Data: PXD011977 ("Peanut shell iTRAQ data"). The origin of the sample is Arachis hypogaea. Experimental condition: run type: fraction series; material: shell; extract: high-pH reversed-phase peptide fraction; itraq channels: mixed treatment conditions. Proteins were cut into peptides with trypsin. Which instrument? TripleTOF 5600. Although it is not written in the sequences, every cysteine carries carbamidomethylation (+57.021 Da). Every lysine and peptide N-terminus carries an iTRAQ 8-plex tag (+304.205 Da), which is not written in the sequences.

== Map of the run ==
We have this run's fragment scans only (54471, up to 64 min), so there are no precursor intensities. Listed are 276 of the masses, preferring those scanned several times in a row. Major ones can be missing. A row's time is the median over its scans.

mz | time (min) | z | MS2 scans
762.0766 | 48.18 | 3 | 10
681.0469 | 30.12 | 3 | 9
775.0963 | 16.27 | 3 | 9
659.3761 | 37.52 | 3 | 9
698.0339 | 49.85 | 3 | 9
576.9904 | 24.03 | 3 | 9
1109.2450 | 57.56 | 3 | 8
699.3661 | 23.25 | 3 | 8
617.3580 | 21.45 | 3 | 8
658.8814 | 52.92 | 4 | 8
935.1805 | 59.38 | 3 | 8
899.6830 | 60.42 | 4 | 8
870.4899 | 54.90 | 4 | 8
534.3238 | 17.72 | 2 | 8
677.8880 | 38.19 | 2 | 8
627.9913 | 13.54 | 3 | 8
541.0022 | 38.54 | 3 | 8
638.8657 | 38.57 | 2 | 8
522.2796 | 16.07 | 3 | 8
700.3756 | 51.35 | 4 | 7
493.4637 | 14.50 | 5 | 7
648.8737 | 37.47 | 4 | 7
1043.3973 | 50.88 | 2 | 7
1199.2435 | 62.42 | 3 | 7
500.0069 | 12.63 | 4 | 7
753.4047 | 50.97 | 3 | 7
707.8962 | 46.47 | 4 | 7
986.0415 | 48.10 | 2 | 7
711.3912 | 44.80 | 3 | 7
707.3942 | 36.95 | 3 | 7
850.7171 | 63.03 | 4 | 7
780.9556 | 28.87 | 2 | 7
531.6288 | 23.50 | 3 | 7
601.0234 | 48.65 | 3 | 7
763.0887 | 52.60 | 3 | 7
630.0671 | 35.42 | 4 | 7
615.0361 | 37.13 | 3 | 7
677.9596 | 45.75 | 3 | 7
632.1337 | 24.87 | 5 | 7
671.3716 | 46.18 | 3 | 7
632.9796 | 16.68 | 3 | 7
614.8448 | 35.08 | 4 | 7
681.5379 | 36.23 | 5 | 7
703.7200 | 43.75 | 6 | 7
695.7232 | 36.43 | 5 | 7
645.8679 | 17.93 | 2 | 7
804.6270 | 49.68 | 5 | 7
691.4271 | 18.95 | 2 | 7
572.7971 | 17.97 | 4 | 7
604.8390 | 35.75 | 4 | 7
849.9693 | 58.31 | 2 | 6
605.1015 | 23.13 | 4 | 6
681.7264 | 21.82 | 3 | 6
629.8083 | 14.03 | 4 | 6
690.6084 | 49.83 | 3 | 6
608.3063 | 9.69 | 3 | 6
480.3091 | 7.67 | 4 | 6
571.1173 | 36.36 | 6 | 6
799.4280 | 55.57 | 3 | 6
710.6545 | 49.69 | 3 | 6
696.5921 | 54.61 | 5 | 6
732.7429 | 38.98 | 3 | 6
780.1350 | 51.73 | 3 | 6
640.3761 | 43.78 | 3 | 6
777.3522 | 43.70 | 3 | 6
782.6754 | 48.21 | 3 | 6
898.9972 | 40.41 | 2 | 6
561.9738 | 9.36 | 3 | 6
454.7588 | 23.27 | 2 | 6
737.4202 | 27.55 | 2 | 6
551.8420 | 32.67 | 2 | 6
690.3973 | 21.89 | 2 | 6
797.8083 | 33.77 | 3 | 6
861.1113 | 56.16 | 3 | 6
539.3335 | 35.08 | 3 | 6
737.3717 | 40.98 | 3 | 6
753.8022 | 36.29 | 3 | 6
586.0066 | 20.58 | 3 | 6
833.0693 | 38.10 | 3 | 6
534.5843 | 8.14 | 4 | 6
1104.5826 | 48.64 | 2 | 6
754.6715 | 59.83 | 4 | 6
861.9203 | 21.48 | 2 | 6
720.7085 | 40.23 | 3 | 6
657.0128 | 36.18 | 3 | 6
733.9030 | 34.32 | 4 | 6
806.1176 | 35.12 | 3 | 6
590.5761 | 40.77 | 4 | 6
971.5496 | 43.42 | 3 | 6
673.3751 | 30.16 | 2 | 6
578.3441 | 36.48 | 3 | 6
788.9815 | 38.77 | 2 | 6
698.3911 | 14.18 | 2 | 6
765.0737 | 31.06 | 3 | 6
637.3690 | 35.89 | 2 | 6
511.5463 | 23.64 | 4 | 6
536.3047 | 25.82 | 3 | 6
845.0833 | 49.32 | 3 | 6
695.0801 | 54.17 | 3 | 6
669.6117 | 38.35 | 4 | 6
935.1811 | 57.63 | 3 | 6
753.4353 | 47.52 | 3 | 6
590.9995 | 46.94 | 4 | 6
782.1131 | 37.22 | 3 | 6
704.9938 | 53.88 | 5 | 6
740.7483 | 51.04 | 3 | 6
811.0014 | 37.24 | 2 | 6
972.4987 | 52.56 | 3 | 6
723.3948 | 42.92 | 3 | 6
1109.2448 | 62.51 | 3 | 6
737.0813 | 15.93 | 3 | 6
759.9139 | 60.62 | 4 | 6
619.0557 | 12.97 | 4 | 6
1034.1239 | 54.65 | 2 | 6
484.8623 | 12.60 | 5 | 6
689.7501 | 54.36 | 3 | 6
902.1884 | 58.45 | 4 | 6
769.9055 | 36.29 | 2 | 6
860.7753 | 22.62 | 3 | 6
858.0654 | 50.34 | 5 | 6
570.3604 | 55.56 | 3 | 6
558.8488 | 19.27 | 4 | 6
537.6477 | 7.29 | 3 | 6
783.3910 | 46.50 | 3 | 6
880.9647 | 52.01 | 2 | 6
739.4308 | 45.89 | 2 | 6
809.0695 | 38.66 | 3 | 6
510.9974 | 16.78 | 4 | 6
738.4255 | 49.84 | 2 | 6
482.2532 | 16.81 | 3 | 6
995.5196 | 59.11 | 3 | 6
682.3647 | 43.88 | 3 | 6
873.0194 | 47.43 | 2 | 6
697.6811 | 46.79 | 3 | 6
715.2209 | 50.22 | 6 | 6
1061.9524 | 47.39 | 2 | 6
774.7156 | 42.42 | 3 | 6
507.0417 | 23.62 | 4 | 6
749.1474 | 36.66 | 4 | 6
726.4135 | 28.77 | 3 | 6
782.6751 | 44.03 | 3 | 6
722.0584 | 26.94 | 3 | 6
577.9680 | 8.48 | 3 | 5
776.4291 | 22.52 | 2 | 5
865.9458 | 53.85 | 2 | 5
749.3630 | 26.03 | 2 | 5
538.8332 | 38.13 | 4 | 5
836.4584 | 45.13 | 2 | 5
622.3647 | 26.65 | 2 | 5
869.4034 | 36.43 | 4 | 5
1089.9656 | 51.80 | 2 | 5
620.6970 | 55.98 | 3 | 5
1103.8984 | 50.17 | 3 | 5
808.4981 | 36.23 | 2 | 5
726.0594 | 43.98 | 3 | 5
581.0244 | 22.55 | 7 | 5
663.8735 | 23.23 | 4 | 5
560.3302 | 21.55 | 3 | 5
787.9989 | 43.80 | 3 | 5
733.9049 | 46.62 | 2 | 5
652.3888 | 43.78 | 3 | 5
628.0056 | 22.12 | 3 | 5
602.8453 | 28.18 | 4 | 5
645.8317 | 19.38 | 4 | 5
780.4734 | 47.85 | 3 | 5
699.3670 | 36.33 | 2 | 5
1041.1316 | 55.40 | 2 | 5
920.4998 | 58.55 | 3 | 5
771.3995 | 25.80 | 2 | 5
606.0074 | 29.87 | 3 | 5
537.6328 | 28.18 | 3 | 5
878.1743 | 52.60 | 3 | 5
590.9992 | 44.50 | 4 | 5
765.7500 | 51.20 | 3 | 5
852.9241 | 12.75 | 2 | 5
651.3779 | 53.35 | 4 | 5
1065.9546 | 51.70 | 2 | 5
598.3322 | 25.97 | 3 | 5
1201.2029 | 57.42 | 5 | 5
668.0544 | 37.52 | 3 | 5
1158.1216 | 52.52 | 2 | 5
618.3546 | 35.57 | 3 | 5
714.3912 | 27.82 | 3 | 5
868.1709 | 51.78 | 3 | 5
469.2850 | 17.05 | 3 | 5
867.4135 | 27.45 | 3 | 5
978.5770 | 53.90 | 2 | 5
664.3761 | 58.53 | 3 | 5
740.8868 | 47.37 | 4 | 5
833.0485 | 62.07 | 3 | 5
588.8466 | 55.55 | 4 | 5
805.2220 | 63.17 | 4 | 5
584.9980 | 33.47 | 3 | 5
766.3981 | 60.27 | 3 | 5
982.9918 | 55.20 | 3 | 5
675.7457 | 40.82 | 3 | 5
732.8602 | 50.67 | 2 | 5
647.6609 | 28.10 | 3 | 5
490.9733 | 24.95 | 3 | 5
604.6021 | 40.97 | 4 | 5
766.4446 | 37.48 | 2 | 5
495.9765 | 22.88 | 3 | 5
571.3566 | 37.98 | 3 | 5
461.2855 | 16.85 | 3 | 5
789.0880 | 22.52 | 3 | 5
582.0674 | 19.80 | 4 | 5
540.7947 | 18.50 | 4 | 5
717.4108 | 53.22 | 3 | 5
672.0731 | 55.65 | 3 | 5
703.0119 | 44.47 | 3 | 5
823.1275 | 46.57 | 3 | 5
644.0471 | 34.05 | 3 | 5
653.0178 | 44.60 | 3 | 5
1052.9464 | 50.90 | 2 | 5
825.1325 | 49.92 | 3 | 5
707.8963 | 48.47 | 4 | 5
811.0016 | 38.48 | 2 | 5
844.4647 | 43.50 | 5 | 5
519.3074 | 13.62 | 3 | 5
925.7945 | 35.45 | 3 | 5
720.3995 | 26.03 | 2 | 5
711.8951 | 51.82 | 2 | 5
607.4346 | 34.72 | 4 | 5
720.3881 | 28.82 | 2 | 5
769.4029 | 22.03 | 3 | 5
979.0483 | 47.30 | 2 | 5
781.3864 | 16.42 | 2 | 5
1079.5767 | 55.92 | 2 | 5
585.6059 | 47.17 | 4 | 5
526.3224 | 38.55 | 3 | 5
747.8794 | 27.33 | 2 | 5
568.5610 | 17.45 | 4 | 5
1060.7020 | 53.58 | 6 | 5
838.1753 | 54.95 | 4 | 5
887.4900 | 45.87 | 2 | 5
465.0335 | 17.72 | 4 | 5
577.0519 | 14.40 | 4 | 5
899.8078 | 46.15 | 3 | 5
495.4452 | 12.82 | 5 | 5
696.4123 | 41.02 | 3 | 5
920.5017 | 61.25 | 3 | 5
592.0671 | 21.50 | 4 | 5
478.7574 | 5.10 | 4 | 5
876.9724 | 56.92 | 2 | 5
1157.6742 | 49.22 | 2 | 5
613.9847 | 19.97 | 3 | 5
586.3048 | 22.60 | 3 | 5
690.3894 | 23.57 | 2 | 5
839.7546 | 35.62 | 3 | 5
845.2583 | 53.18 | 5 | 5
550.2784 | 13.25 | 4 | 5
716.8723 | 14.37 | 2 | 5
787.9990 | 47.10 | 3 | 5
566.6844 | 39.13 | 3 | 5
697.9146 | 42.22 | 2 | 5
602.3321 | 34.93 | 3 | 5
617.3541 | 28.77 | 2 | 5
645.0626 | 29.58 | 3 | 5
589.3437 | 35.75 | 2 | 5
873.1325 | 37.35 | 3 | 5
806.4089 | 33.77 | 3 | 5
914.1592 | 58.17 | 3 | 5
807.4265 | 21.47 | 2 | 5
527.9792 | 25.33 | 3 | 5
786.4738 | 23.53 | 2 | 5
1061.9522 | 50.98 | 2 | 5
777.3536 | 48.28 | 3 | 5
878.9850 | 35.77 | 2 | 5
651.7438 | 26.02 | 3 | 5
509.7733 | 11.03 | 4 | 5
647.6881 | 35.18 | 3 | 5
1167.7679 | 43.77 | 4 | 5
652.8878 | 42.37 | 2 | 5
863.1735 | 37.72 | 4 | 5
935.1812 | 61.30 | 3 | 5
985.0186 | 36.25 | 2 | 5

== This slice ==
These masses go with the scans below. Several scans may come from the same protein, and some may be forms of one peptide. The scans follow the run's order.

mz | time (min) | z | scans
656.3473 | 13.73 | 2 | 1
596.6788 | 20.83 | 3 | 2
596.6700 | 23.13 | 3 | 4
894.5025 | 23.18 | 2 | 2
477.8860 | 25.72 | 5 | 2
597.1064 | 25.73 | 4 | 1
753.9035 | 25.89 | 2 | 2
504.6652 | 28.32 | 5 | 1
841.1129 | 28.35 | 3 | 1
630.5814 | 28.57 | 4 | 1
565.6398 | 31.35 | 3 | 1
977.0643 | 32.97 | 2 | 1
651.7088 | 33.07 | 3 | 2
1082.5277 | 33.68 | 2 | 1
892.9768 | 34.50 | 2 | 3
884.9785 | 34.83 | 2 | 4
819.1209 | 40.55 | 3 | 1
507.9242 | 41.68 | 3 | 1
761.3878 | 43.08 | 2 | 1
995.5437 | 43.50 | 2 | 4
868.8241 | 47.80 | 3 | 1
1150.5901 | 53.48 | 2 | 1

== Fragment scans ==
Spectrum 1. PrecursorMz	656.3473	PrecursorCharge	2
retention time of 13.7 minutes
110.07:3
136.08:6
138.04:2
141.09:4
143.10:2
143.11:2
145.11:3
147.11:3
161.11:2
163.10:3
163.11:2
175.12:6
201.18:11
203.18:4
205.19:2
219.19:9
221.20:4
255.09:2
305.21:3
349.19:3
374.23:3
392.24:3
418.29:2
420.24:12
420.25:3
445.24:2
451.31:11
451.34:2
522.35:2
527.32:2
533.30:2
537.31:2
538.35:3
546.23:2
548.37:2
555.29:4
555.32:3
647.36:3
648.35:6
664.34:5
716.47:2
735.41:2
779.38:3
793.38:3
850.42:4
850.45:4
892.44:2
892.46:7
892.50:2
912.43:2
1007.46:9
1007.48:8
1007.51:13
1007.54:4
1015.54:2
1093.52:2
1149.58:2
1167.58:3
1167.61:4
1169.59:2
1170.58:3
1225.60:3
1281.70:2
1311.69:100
Likeliest peptide: DVEMAISSR
P(correct): 90%
Next best: nothing close
Source protein: PB1-like domain-containing protein (Ahy_A08g040669, A0A445BZZ4)
Peak identities: 175.12 is y1 | 392.24 is a1 | 420.24 is b1 | 445.24 is y4-NH3 | 533.30 is y5 | 648.35 is b3 | 664.34 is y6 | 779.38 is b4 | 793.38 is y7 | 850.42 is b5 | 892.46 is y8

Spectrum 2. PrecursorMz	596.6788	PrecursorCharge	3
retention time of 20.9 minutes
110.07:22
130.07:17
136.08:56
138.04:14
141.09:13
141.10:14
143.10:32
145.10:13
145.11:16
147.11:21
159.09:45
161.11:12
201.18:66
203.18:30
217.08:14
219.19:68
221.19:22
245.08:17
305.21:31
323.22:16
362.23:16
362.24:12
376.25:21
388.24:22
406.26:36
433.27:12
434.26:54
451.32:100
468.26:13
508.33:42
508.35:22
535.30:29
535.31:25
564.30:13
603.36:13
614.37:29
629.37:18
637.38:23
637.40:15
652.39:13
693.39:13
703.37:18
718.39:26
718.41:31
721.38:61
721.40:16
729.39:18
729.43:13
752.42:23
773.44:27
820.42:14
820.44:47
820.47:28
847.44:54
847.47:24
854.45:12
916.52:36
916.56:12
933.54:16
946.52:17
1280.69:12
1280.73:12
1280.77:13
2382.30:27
Likeliest peptide: GLGADEVLDYK
P(correct): 90%
Next best: nothing close
Source protein: Enoyl reductase (ER) domain-containing protein (Ahy_B03g067317, A0A445A6F4)
Peak identities: 136.08 is immonium Y | 305.21 is cleaved tag | 362.23 is b1 | 451.32 is y1 | 603.36 is b4 | 614.37 is y2 | 718.41 is b5 | 729.39 is y3 | 847.44 is b6 | 946.52 is b7

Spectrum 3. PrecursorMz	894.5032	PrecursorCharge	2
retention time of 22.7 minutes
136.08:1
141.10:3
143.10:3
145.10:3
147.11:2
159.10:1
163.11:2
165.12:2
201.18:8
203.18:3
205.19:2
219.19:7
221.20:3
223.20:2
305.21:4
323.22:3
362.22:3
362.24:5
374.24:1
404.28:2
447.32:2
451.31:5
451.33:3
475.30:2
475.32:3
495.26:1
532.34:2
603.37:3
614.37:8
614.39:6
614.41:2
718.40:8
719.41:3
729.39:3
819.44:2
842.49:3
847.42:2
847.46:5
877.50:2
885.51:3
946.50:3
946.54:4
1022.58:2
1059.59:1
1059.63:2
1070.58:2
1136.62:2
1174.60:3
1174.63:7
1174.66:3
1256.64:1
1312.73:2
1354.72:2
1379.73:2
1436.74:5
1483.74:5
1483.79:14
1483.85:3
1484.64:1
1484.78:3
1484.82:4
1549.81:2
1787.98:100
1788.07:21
Same neutral mass as scan 2, at another charge, but 2 min later. Recurring here: that scan's b1, b4, b5 and b7.
Likeliest peptide: GLGADEVLDYK
P(correct): 99%
Next best: nothing close
Source protein: Enoyl reductase (ER) domain-containing protein (Ahy_B03g067317, A0A445A6F4)
Peak identities: 136.08 is immonium Y | 305.21 is cleaved tag | 362.24 is b1 | 447.32 is a2 | 475.32 is b2 | 532.34 is b3 | 603.37 is b4 | 614.39 is y2 | 718.40 is b5 | 842.49 is y4 | 847.46 is b6 | 885.51 is prec-H2O++ | 946.50 is b7 | 1059.59 is b8 | 1070.58 is y6 | 1174.63 is b9 | 1787.98 is prec

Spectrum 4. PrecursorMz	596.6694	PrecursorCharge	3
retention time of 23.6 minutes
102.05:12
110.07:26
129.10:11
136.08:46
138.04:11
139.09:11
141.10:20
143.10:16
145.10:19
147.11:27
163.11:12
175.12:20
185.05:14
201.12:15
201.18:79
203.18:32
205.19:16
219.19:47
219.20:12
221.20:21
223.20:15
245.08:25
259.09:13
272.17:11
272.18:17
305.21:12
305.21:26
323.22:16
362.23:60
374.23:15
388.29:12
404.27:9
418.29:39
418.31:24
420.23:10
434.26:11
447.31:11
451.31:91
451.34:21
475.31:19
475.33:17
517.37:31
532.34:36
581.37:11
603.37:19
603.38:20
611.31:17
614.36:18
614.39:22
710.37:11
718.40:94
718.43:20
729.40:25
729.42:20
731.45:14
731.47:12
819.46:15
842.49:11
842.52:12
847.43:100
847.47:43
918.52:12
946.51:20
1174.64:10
Same neutral mass as scan 3, in a different charge state. Recurring here: that scan's b2, b3, b4, b5, b7, b9, y2 and y4.
Likeliest peptide: GLGADEVLDYK
P(correct): 99%
Next best: nothing close
Source protein: Enoyl reductase (ER) domain-containing protein (Ahy_B03g067317, A0A445A6F4)
Peak identities: 102.05 is immonium E | 136.08 is immonium Y | 305.21 is cleaved tag | 362.23 is b1 | 451.31 is y1 | 475.31 is b2 | 532.34 is b3 | 603.38 is b4 | 614.39 is y2 | 718.40 is b5 | 729.40 is y3 | 842.49 is y4 | 847.43 is b6 | 946.51 is b7 | 1174.64 is b9

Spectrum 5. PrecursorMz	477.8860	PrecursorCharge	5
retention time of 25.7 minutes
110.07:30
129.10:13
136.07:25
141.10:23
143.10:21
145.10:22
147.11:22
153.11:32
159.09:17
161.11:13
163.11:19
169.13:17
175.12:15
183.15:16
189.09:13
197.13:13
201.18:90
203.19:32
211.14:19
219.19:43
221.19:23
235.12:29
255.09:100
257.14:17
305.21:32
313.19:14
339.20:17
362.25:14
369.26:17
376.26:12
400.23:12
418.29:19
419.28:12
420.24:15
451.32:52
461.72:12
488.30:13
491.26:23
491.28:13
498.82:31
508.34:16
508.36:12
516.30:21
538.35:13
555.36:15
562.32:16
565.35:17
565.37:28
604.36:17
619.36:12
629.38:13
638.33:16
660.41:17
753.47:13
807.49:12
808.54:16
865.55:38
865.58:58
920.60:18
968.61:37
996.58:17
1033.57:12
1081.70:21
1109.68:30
Likeliest peptide: KAGMIPLQMELGGK
P(correct): 99%
Next best: nothing close
Source protein: NADP-dependent glyceraldehyde-3-phosphate dehydrogenase (Ahy_A01g001353, A0A445ENB5)
Peak identities: 369.26 is b1++ | 451.32 is y1 | 498.82 is b4++ | 508.34 is y2 | 565.37 is y3 | 660.41 is b7++ | 807.49 is y5 | 808.54 is b2 | 865.58 is b3 | 1081.70 is a5 | 1109.68 is b5

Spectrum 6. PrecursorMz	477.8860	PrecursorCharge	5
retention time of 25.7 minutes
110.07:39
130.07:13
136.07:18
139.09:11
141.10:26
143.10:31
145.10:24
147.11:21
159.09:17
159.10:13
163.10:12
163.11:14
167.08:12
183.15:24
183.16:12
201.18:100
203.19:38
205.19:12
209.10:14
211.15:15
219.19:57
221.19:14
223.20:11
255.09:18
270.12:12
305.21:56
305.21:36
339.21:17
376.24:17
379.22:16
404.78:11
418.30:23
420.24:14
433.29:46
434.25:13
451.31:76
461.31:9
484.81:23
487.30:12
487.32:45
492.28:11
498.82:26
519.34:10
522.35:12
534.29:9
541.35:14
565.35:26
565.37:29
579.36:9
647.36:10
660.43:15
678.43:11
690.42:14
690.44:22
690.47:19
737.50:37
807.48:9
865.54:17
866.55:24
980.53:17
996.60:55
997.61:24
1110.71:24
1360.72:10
The same precursor as scan 5 and at about the same time. The peaks in common include scan 5's b7++, y1, y3 and y5.
Likeliest peptide: KAGMIPLQMELGGK
P(correct): 99%
Next best: nothing close
Source protein: NADP-dependent glyceraldehyde-3-phosphate dehydrogenase (Ahy_A01g001353, A0A445ENB5)
Peak identities: 404.78 is b2++ | 433.29 is b3++ | 451.31 is y1 | 565.37 is y3 | 660.43 is b7++ | 737.50 is b1 | 807.48 is y5 | 996.60 is b4

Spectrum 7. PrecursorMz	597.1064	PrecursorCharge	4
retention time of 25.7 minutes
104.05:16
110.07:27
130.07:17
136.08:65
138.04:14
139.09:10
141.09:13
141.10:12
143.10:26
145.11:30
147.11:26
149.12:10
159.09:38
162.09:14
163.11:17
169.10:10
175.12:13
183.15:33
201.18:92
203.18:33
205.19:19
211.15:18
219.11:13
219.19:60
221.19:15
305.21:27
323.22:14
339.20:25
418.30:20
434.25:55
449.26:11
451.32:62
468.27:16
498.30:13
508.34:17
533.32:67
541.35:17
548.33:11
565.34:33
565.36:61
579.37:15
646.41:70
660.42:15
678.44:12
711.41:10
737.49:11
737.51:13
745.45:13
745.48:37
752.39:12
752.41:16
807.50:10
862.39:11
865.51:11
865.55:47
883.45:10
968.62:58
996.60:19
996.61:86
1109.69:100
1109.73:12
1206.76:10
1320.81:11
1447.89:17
Same neutral mass as scan 5, in a different charge state and at about the same time. Shared peaks include scan 5's b5, b7++, y1, y2, y3 and y5.
Likeliest peptide: KAGMIPLQMELGGK
P(correct): 99%
Next best: nothing close
Source protein: NADP-dependent glyceraldehyde-3-phosphate dehydrogenase (Ahy_A01g001353, A0A445ENB5)
Peak identities: 104.05 is immonium M | 305.21 is cleaved tag | 339.20 is internal PLQ | 451.32 is y1 | 508.34 is y2 | 548.33 is y3-NH3 | 565.36 is y3 | 660.42 is b7++ | 678.44 is y4 | 737.51 is b1 | 752.41 is y11-NH3++ | 807.50 is y5 | 865.55 is b3 | 968.62 is a4 | 996.61 is b4 | 1109.69 is b5 | 1206.76 is b6 | 1447.89 is b8

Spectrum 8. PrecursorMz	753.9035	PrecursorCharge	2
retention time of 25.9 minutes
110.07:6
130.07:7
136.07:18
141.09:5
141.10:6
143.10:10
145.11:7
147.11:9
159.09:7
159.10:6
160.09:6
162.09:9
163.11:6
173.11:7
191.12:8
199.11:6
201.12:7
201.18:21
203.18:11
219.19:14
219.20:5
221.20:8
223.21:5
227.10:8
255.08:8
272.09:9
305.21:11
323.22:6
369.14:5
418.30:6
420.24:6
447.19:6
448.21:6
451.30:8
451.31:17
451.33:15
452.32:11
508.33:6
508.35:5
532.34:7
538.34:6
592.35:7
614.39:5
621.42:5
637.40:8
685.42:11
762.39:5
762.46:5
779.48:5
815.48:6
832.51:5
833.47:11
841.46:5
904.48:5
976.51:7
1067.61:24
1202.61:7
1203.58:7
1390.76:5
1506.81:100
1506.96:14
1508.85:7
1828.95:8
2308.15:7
Likeliest peptide: DADDTFSK
P(correct): 15%
Next best: NILADIN[Deamidated]EGSR (15%); N[Deamidated]ILADINEGSR (10%)
Peak identities under the best match: 305.21 is cleaved tag | 420.24 is b1 | 451.31 is y1 | 538.34 is y2 | 685.42 is y3

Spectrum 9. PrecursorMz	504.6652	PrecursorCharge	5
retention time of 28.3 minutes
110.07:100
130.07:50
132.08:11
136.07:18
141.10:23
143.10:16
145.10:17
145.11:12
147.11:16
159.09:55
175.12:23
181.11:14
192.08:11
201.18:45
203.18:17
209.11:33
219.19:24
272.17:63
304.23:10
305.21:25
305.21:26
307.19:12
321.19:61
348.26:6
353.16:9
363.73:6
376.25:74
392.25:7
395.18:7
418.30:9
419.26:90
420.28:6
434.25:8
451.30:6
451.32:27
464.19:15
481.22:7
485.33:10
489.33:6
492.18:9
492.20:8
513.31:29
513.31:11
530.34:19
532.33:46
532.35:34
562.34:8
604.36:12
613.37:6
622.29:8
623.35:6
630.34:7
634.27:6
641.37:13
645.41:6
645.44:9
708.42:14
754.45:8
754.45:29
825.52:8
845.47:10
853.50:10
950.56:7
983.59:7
Likeliest peptide: AHQLVMDGFNWAHEQK
P(correct): 90%
Next best: nothing close
Source protein: Serine/threonine-protein phosphatase (Ahy_A06g026928, A0A445CM50)
Peak identities: 110.07 is immonium H | 159.09 is immonium W | 305.21 is cleaved tag | 321.19 is b3++ | 348.26 is a1 | 376.25 is b1 | 395.18 is internal WAH | 451.32 is y1 | 513.31 is b2 | 613.37 is a3 | 623.35 is b3-H2O | 641.37 is b3 | 708.42 is y3 | 754.45 is b4 | 845.47 is y4

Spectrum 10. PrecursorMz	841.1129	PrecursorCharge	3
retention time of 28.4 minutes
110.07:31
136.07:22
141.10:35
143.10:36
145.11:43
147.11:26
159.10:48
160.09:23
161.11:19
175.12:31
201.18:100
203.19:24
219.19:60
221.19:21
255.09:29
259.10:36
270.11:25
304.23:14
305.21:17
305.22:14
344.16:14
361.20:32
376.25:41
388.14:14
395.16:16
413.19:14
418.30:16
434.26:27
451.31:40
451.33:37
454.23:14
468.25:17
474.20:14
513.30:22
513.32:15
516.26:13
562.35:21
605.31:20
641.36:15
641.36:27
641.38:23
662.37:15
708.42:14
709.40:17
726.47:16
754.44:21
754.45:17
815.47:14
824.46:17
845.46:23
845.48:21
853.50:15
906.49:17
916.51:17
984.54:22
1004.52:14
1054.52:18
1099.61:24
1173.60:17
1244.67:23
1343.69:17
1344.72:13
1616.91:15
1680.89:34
Likeliest peptide: AHQLVMDGFNWAHEQK as its M+2 isotope
P(correct): 98%
Next best: nothing close
Source protein: Serine/threonine-protein phosphatase (Ahy_A06g026928, A0A445CM50)
Peak identities: 110.07 is immonium H | 376.25 is b1 | 451.31 is y1 | 513.32 is b2 | 562.35 is y2-NH3 | 641.36 is b3 | 708.42 is y3 | 754.45 is b4 | 845.48 is y4 | 916.51 is y5 | 984.54 is b6 | 1099.61 is b7

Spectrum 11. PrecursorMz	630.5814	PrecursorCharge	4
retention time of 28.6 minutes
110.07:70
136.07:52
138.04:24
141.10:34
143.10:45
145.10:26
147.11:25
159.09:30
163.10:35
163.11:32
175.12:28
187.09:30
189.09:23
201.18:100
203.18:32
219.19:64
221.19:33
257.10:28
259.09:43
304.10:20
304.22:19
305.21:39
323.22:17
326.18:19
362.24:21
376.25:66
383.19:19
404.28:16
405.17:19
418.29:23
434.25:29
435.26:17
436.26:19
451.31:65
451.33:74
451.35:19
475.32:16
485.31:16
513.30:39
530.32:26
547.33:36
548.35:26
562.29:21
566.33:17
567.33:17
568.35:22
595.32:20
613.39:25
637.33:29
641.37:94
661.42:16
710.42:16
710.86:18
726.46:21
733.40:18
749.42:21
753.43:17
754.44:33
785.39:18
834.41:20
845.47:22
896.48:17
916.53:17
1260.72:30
Same neutral mass as scan 9, at another charge and at about the same time. Recurring here: that scan's b1, b2, b3, b4 and y4.
Likeliest peptide: AHQLVMDGFNWAHEQK
P(correct): 99%
Next best: nothing close
Source protein: Serine/threonine-protein phosphatase (Ahy_A06g026928, A0A445CM50)
Peak identities: 110.07 is immonium H | 159.09 is immonium W | 305.21 is cleaved tag | 376.25 is b1 | 451.31 is y1 | 485.31 is a2 | 513.30 is b2 | 641.37 is b3 | 710.86 is y9++ | 754.44 is b4 | 845.47 is y4 | 916.53 is y5

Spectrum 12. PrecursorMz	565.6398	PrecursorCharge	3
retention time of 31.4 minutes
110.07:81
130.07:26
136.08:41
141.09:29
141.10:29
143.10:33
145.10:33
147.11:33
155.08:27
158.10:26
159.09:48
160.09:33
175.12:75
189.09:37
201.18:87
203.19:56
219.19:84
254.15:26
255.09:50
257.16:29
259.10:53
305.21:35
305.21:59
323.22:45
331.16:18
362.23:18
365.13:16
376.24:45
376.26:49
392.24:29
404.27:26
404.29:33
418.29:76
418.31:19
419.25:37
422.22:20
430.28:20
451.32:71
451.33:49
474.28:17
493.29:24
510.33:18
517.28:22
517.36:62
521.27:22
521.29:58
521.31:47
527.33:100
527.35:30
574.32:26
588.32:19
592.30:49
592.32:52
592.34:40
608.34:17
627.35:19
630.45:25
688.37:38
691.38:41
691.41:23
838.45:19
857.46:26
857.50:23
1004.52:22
Likeliest peptide: SEAVFGCLPGVVR
P(correct): 90%
Next best: nothing close
Source protein: Peptide methionine sulfoxide reductase A5 (Ahy_B03g062023, A0A444ZT26)
Peak identities: 175.12 is y1 | 254.15 is internal PGV | 257.16 is y2-NH3 | 305.21 is cleaved tag | 392.24 is b1 | 430.28 is y4 | 493.29 is a2 | 521.29 is b2 | 527.33 is y5 | 574.32 is b3-H2O | 592.32 is b3 | 691.38 is b4 | 838.45 is b5 | 857.46 is y8 | 1004.52 is y9

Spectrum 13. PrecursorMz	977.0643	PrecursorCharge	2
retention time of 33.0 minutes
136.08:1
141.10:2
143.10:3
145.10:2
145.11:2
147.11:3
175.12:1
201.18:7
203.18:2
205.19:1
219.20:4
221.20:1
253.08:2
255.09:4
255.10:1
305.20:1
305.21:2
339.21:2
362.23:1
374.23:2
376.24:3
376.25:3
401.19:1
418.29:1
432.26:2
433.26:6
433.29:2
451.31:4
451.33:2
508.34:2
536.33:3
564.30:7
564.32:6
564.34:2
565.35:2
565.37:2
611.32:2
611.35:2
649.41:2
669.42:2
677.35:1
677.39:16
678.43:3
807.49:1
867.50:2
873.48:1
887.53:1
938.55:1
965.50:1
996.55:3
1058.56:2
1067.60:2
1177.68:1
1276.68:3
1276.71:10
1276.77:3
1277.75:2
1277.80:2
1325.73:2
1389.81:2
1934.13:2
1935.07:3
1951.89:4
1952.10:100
Against scan 5, the neutral mass is about 432.28 Da lighter. Shared peaks include scan 5's y1, y2 and y5. Moved by the same mass: that scan's b2 to 376.25 (b1 here), b5 to 677.39 (b4 here).
Likeliest peptide: AGMIPLQMELGGK
P(correct): 99%
Next best: nothing close
Source protein: NADP-dependent glyceraldehyde-3-phosphate dehydrogenase (Ahy_A01g001353, A0A445ENB5)
Peak identities: 305.21 is cleaved tag | 376.25 is b1 | 433.26 is b2 | 451.31 is y1 | 508.34 is y2 | 536.33 is a3 | 564.32 is b3 | 565.35 is y3 | 677.39 is b4 | 807.49 is y5 | 887.53 is b6 | 1276.71 is y9 | 1389.81 is y10

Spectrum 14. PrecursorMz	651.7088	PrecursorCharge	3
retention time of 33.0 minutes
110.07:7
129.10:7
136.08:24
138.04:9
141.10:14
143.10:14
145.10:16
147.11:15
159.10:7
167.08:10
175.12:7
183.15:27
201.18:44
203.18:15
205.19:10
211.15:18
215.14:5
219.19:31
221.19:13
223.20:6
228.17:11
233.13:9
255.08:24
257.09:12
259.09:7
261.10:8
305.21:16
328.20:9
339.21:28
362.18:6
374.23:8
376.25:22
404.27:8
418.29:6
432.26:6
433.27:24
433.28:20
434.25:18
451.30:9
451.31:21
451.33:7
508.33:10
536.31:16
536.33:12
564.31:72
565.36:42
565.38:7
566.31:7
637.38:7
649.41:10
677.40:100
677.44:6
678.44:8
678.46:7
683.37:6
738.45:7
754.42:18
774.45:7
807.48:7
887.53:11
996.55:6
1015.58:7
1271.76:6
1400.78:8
The same neutral mass as scan 13, in a different charge state and at about the same time. Shared peaks include that scan's b2, b3, b4, b6, y1, y2, y3 and y5.
Likeliest peptide: AGMIPLQMELGGK
P(correct): 99%
Next best: nothing close
Source protein: NADP-dependent glyceraldehyde-3-phosphate dehydrogenase (Ahy_A01g001353, A0A445ENB5)
Peak identities: 305.21 is cleaved tag | 376.25 is b1 | 433.27 is b2 | 451.31 is y1 | 508.33 is y2 | 536.31 is a3 | 564.31 is b3 | 565.36 is y3 | 677.40 is b4 | 678.44 is y4 | 774.45 is b5 | 807.48 is y5 | 887.53 is b6 | 1015.58 is b7

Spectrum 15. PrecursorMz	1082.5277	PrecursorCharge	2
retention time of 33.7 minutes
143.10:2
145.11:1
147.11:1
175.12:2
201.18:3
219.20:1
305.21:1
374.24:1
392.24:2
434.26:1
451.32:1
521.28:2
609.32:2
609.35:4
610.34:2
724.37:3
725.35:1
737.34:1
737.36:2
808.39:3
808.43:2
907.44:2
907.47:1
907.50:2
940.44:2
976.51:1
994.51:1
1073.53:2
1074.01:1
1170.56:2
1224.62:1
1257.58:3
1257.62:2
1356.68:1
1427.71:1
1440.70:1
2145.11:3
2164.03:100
Likeliest peptide: SESEAVSMVTDDTSVFR
P(correct): 99%
Next best: nothing close
Source protein: PB1-like domain-containing protein (Ahy_A08g040669, A0A445BZZ4)
Peak identities: 175.12 is y1 | 305.21 is cleaved tag | 392.24 is b1 | 521.28 is b2 | 609.32 is y5 | 724.37 is y6 | 737.36 is b4 | 808.39 is b5 | 907.47 is b6 | 940.44 is y8 | 976.51 is b7-H2O | 994.51 is b7 | 1073.53 is prec-H2O++ | 1074.01 is prec-NH3++ | 1170.56 is y10 | 1224.62 is b9 | 1257.58 is y11 | 1427.71 is y13 | 1440.70 is b11 | 2164.03 is prec

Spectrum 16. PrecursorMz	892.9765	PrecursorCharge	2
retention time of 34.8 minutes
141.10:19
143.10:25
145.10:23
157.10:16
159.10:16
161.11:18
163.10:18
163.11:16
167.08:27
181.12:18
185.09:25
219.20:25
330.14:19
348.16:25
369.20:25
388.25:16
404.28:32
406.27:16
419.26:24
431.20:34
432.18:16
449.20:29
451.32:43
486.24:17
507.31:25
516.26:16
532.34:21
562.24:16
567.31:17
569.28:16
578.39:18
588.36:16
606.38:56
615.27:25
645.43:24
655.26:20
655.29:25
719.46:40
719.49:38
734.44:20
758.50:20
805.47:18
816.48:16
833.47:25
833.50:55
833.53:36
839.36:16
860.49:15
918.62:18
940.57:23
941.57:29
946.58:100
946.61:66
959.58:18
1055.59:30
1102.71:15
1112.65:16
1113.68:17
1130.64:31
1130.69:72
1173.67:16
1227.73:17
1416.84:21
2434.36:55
Likeliest peptide: TTVINLPSPSYTMG
P(correct): 98%
Next best: nothing close
Source protein: NADP-dependent glyceraldehyde-3-phosphate dehydrogenase (Ahy_A01g001353, A0A445ENB5)
Peak identities: 449.20 is internal PSYT | 507.31 is b2 | 588.36 is b3-H2O | 606.38 is b3 | 655.29 is y6 | 719.46 is b4 | 816.48 is b5-NH3 | 833.50 is b5 | 839.36 is y8 | 946.58 is b6 | 1112.65 is b8-H2O | 1130.69 is b8 | 1227.73 is b9

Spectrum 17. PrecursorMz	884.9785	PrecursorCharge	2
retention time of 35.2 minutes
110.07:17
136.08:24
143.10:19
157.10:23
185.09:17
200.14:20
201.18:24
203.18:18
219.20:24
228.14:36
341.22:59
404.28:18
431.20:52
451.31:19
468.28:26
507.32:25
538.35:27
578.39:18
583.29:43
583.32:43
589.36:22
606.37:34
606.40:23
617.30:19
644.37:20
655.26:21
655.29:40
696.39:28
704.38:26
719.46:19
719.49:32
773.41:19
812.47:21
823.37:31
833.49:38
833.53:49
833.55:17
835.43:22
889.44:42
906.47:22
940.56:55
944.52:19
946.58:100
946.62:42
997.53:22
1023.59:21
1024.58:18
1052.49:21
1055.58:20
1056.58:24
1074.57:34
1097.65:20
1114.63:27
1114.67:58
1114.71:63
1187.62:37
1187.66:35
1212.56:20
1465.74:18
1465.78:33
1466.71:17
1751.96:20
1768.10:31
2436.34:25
Likeliest peptide: TTVINLPAPSYTMG
P(correct): 90%
Next best: nothing close
Source protein: a variant or close relative of NADP-dependent glyceraldehyde-3-phosphate dehydrogenase (Ahy_A01g001353, A0A445ENB5)
Peak identities: 578.39 is a3 | 606.37 is b3 | 719.46 is b4 | 823.37 is y8 | 833.49 is b5 | 946.58 is b6 | 1097.65 is b8-NH3 | 1114.67 is b8

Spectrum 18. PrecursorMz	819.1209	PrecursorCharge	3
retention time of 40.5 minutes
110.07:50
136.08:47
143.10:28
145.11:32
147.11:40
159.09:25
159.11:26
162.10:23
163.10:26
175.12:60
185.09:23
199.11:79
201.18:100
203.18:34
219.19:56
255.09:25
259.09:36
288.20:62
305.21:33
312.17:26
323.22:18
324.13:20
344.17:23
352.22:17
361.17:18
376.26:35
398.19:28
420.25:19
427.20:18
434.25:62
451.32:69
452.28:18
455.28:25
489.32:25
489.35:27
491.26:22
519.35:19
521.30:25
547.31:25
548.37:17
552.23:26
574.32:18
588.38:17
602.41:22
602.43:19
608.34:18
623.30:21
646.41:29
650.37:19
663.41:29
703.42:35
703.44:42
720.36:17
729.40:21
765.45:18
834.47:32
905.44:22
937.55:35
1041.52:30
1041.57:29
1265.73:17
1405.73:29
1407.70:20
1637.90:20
Likeliest peptide: ELVGPHLSQNLEFNLGDLR
P(correct): 90%
Next best: nothing close
Source protein: UDP-glucose 4-epimerase (Ahy_A03g012521, A0A445DTQ4)
Peak identities: 110.07 is immonium H | 175.12 is y1 | 288.20 is y2 | 305.21 is cleaved tag | 434.25 is b1 | 519.35 is a2 | 646.41 is b3 | 703.44 is b4 | 937.55 is b6 | 1265.73 is b9 | 1405.73 is y12

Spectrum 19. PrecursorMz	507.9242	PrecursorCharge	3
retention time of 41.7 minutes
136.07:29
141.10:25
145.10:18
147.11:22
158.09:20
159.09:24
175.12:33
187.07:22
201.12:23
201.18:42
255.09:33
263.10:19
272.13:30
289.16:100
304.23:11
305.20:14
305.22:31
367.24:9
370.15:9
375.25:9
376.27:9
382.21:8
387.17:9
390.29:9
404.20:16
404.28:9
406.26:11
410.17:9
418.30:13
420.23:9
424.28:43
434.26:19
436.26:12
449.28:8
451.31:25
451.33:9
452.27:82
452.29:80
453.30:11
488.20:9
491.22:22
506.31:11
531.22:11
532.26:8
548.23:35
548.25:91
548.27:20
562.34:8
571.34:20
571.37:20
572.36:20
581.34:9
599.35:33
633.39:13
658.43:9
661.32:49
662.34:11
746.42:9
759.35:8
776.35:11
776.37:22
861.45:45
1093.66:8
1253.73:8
Likeliest peptide: FFFDLGSN[Deamidated]NR
P(correct): 95%
Next best: nothing close
Source protein: Transcription factor Pur-alpha 1 (Ahy_A04g020325, A0A444ZHK3)
Peak identities: 175.12 is y1 | 289.16 is y2 | 387.17 is y3-NH3 | 424.28 is a1 | 452.29 is b1 | 491.22 is y4 | 531.22 is y5-NH3 | 548.25 is y5 | 571.34 is a2 | 581.34 is b2-H2O | 599.35 is b2 | 661.32 is y6 | 746.42 is b3 | 776.35 is y7 | 861.45 is b4

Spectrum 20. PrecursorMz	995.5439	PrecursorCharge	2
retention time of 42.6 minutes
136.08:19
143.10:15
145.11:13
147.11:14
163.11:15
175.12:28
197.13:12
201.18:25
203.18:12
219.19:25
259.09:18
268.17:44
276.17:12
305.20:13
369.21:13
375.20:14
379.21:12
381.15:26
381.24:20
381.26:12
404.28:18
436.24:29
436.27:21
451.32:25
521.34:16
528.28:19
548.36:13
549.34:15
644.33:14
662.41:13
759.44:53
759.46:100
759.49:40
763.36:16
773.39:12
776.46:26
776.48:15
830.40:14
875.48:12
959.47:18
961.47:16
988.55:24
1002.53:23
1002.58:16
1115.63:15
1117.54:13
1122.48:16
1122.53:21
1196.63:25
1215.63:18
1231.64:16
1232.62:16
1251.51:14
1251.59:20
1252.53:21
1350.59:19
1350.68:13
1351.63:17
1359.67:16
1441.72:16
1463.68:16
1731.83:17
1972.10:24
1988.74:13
Likeliest peptide: MLINPN[Deamidated]AGDPFALGVR
P(correct): 75%
Next best: nothing close
Source protein: Protoporphyrinogen oxidase (Ahy_A09g045116, A0A445BLL4), if the peptide is right
Peak identities: 175.12 is y1 | 521.34 is a2 | 549.34 is b2 | 662.41 is b3 | 759.44 is b4-NH3 | 759.46 is y7 | 776.46 is b4 | 988.55 is b6 | 1002.53 is y10 | 1117.54 is y11 | 1231.64 is b9 | 1441.72 is y14

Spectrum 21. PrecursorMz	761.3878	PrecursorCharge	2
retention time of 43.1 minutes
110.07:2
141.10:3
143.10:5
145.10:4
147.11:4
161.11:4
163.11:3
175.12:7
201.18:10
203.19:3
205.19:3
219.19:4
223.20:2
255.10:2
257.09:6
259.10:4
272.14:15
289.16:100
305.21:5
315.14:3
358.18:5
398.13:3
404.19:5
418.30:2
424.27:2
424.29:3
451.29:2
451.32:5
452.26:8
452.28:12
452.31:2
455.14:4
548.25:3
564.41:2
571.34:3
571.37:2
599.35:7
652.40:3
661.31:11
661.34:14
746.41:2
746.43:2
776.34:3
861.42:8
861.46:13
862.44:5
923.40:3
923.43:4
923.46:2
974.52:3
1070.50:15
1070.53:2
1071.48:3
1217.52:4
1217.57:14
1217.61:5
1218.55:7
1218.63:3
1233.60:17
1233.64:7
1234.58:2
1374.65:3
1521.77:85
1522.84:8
Same neutral mass as scan 19, at another charge. Recurring here: scan 19's b2, b3, b4, y1, y2, y5, y6 and y7.
Likeliest peptide: FFFDLGSN[Deamidated]NR
P(correct): 99%
Next best: nothing close
Source protein: Transcription factor Pur-alpha 1 (Ahy_A04g020325, A0A444ZHK3)
Peak identities: 175.12 is y1 | 272.14 is y2-NH3 | 289.16 is y2 | 404.19 is y3 | 424.29 is a1 | 452.28 is b1 | 548.25 is y5 | 599.35 is b2 | 661.34 is y6 | 746.41 is b3 | 776.34 is y7 | 861.46 is b4 | 923.43 is y8 | 974.52 is b5 | 1070.50 is y9 | 1233.60 is b8 | 1521.77 is prec

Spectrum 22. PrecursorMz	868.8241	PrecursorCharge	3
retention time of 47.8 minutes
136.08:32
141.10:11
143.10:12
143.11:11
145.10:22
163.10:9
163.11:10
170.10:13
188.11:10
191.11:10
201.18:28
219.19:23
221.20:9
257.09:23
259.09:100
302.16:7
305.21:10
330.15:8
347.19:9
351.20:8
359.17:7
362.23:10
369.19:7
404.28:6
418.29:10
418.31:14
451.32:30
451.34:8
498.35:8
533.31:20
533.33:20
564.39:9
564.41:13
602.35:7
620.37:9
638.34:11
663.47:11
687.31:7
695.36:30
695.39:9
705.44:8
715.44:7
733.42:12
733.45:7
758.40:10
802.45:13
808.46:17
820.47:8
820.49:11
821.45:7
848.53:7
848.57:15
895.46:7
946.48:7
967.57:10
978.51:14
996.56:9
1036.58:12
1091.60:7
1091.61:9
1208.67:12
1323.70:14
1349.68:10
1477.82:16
Likeliest peptide: GFEGISTLVDVGGGYGQVLK
P(correct): 90%
Next best: nothing close
Source protein: O-methyltransferase domain-containing protein (Ahy_B10g106465, A0A444XBJ3)
Peak identities: 136.08 is immonium Y | 362.23 is b1 | 451.32 is y1 | 564.39 is y2 | 638.34 is b3 | 663.47 is y3 | 695.36 is b4 | 808.46 is b5 | 978.51 is b7-H2O | 1091.61 is b8-H2O | 1208.67 is b9 | 1323.70 is b10 | 1477.82 is y12-H2O

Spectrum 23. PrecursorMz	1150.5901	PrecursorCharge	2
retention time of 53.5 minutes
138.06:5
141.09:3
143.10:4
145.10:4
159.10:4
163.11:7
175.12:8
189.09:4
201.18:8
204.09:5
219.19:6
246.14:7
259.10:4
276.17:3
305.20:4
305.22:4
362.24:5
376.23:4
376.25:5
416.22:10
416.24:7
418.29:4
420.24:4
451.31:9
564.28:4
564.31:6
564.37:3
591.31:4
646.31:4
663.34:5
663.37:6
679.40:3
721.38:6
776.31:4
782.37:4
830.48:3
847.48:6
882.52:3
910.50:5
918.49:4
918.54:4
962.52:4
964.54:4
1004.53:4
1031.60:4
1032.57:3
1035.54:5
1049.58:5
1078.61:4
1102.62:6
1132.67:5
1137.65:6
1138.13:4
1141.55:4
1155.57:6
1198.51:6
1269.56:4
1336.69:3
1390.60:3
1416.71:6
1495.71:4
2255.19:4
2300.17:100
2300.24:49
Likeliest peptide: GSDMSTWEAIAAIPYLDR
P(correct): 90%
Next best: nothing close
Source protein: Mannosyltransferase (Ahy_A03g014772, A0A445DYV0)
Peak identities: 175.12 is y1 | 362.24 is b1 | 564.28 is b3 | 646.31 is y5-NH3 | 663.34 is y5 | 782.37 is b5 | 847.48 is y7 | 918.49 is y8 | 1031.60 is y9 | 1102.62 is y10 | 1141.55 is prec-H2O++ | 1198.51 is b8 | 1269.56 is b9

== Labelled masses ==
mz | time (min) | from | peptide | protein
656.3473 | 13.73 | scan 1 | DVEMAISSR | PB1-like domain-containing protein (A0A445BZZ4)
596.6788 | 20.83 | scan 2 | GLGADEVLDYK | Enoyl reductase (ER) domain-containing protein (A0A445A6F4)
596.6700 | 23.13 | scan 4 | GLGADEVLDYK | Enoyl reductase (ER) domain-containing protein (A0A445A6F4)
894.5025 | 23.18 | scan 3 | GLGADEVLDYK | Enoyl reductase (ER) domain-containing protein (A0A445A6F4)
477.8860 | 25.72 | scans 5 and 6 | KAGMIPLQMELGGK | NADP-dependent glyceraldehyde-3-phosphate dehydrogenase (A0A445ENB5)
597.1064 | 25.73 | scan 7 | KAGMIPLQMELGGK | NADP-dependent glyceraldehyde-3-phosphate dehydrogenase (A0A445ENB5)
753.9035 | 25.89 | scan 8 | DADDTFSK (only a guess) | -
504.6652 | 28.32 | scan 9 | AHQLVMDGFNWAHEQK | Serine/threonine-protein phosphatase (A0A445CM50)
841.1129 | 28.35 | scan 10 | AHQLVMDGFNWAHEQK as its M+2 isotope | Serine/threonine-protein phosphatase (A0A445CM50)
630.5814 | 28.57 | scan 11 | AHQLVMDGFNWAHEQK | Serine/threonine-protein phosphatase (A0A445CM50)
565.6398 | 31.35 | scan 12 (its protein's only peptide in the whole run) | SEAVFGCLPGVVR | Peptide methionine sulfoxide reductase A5 (A0A444ZT26) (rests on one peptide)
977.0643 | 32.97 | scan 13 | AGMIPLQMELGGK | NADP-dependent glyceraldehyde-3-phosphate dehydrogenase (A0A445ENB5)
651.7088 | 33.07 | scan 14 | AGMIPLQMELGGK | NADP-dependent glyceraldehyde-3-phosphate dehydrogenase (A0A445ENB5)
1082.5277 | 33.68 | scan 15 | SESEAVSMVTDDTSVFR | PB1-like domain-containing protein (A0A445BZZ4)
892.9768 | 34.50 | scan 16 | TTVINLPSPSYTMG | NADP-dependent glyceraldehyde-3-phosphate dehydrogenase (A0A445ENB5)
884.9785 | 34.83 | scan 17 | TTVINLPAPSYTMG | a variant or close relative of NADP-dependent glyceraldehyde-3-phosphate dehydrogenase (A0A445ENB5)
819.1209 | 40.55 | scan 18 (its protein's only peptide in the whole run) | ELVGPHLSQNLEFNLGDLR | UDP-glucose 4-epimerase (A0A445DTQ4) (rests on one peptide)
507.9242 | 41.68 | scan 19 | FFFDLGSN[Deamidated]NR | Transcription factor Pur-alpha 1 (A0A444ZHK3)
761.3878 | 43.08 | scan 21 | FFFDLGSN[Deamidated]NR | Transcription factor Pur-alpha 1 (A0A444ZHK3)
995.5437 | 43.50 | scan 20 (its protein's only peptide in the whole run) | MLINPN[Deamidated]AGDPFALGVR (uncertain) | Protoporphyrinogen oxidase (A0A445BLL4), if the peptide is right (rests on one peptide)
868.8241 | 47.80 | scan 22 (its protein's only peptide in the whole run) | GFEGISTLVDVGGGYGQVLK | O-methyltransferase domain-containing protein (A0A444XBJ3) (rests on one peptide)
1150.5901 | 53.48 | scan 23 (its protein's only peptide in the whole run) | GSDMSTWEAIAAIPYLDR | Mannosyltransferase (A0A445DYV0) (rests on one peptide)

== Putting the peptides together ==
- Scans 1 and 15: 2 peptides of PB1-like domain-containing protein (Ahy_A08g040669, A0A445BZZ4). These scans cover residues 549-565 and 1246-1254 of its 2951 residues.
- Scans 5, 6, 7, 13, 14, 16 and 17: 4 peptides of NADP-dependent glyceraldehyde-3-phosphate dehydrogenase (Ahy_A01g001353, A0A445ENB5) or of its close relatives.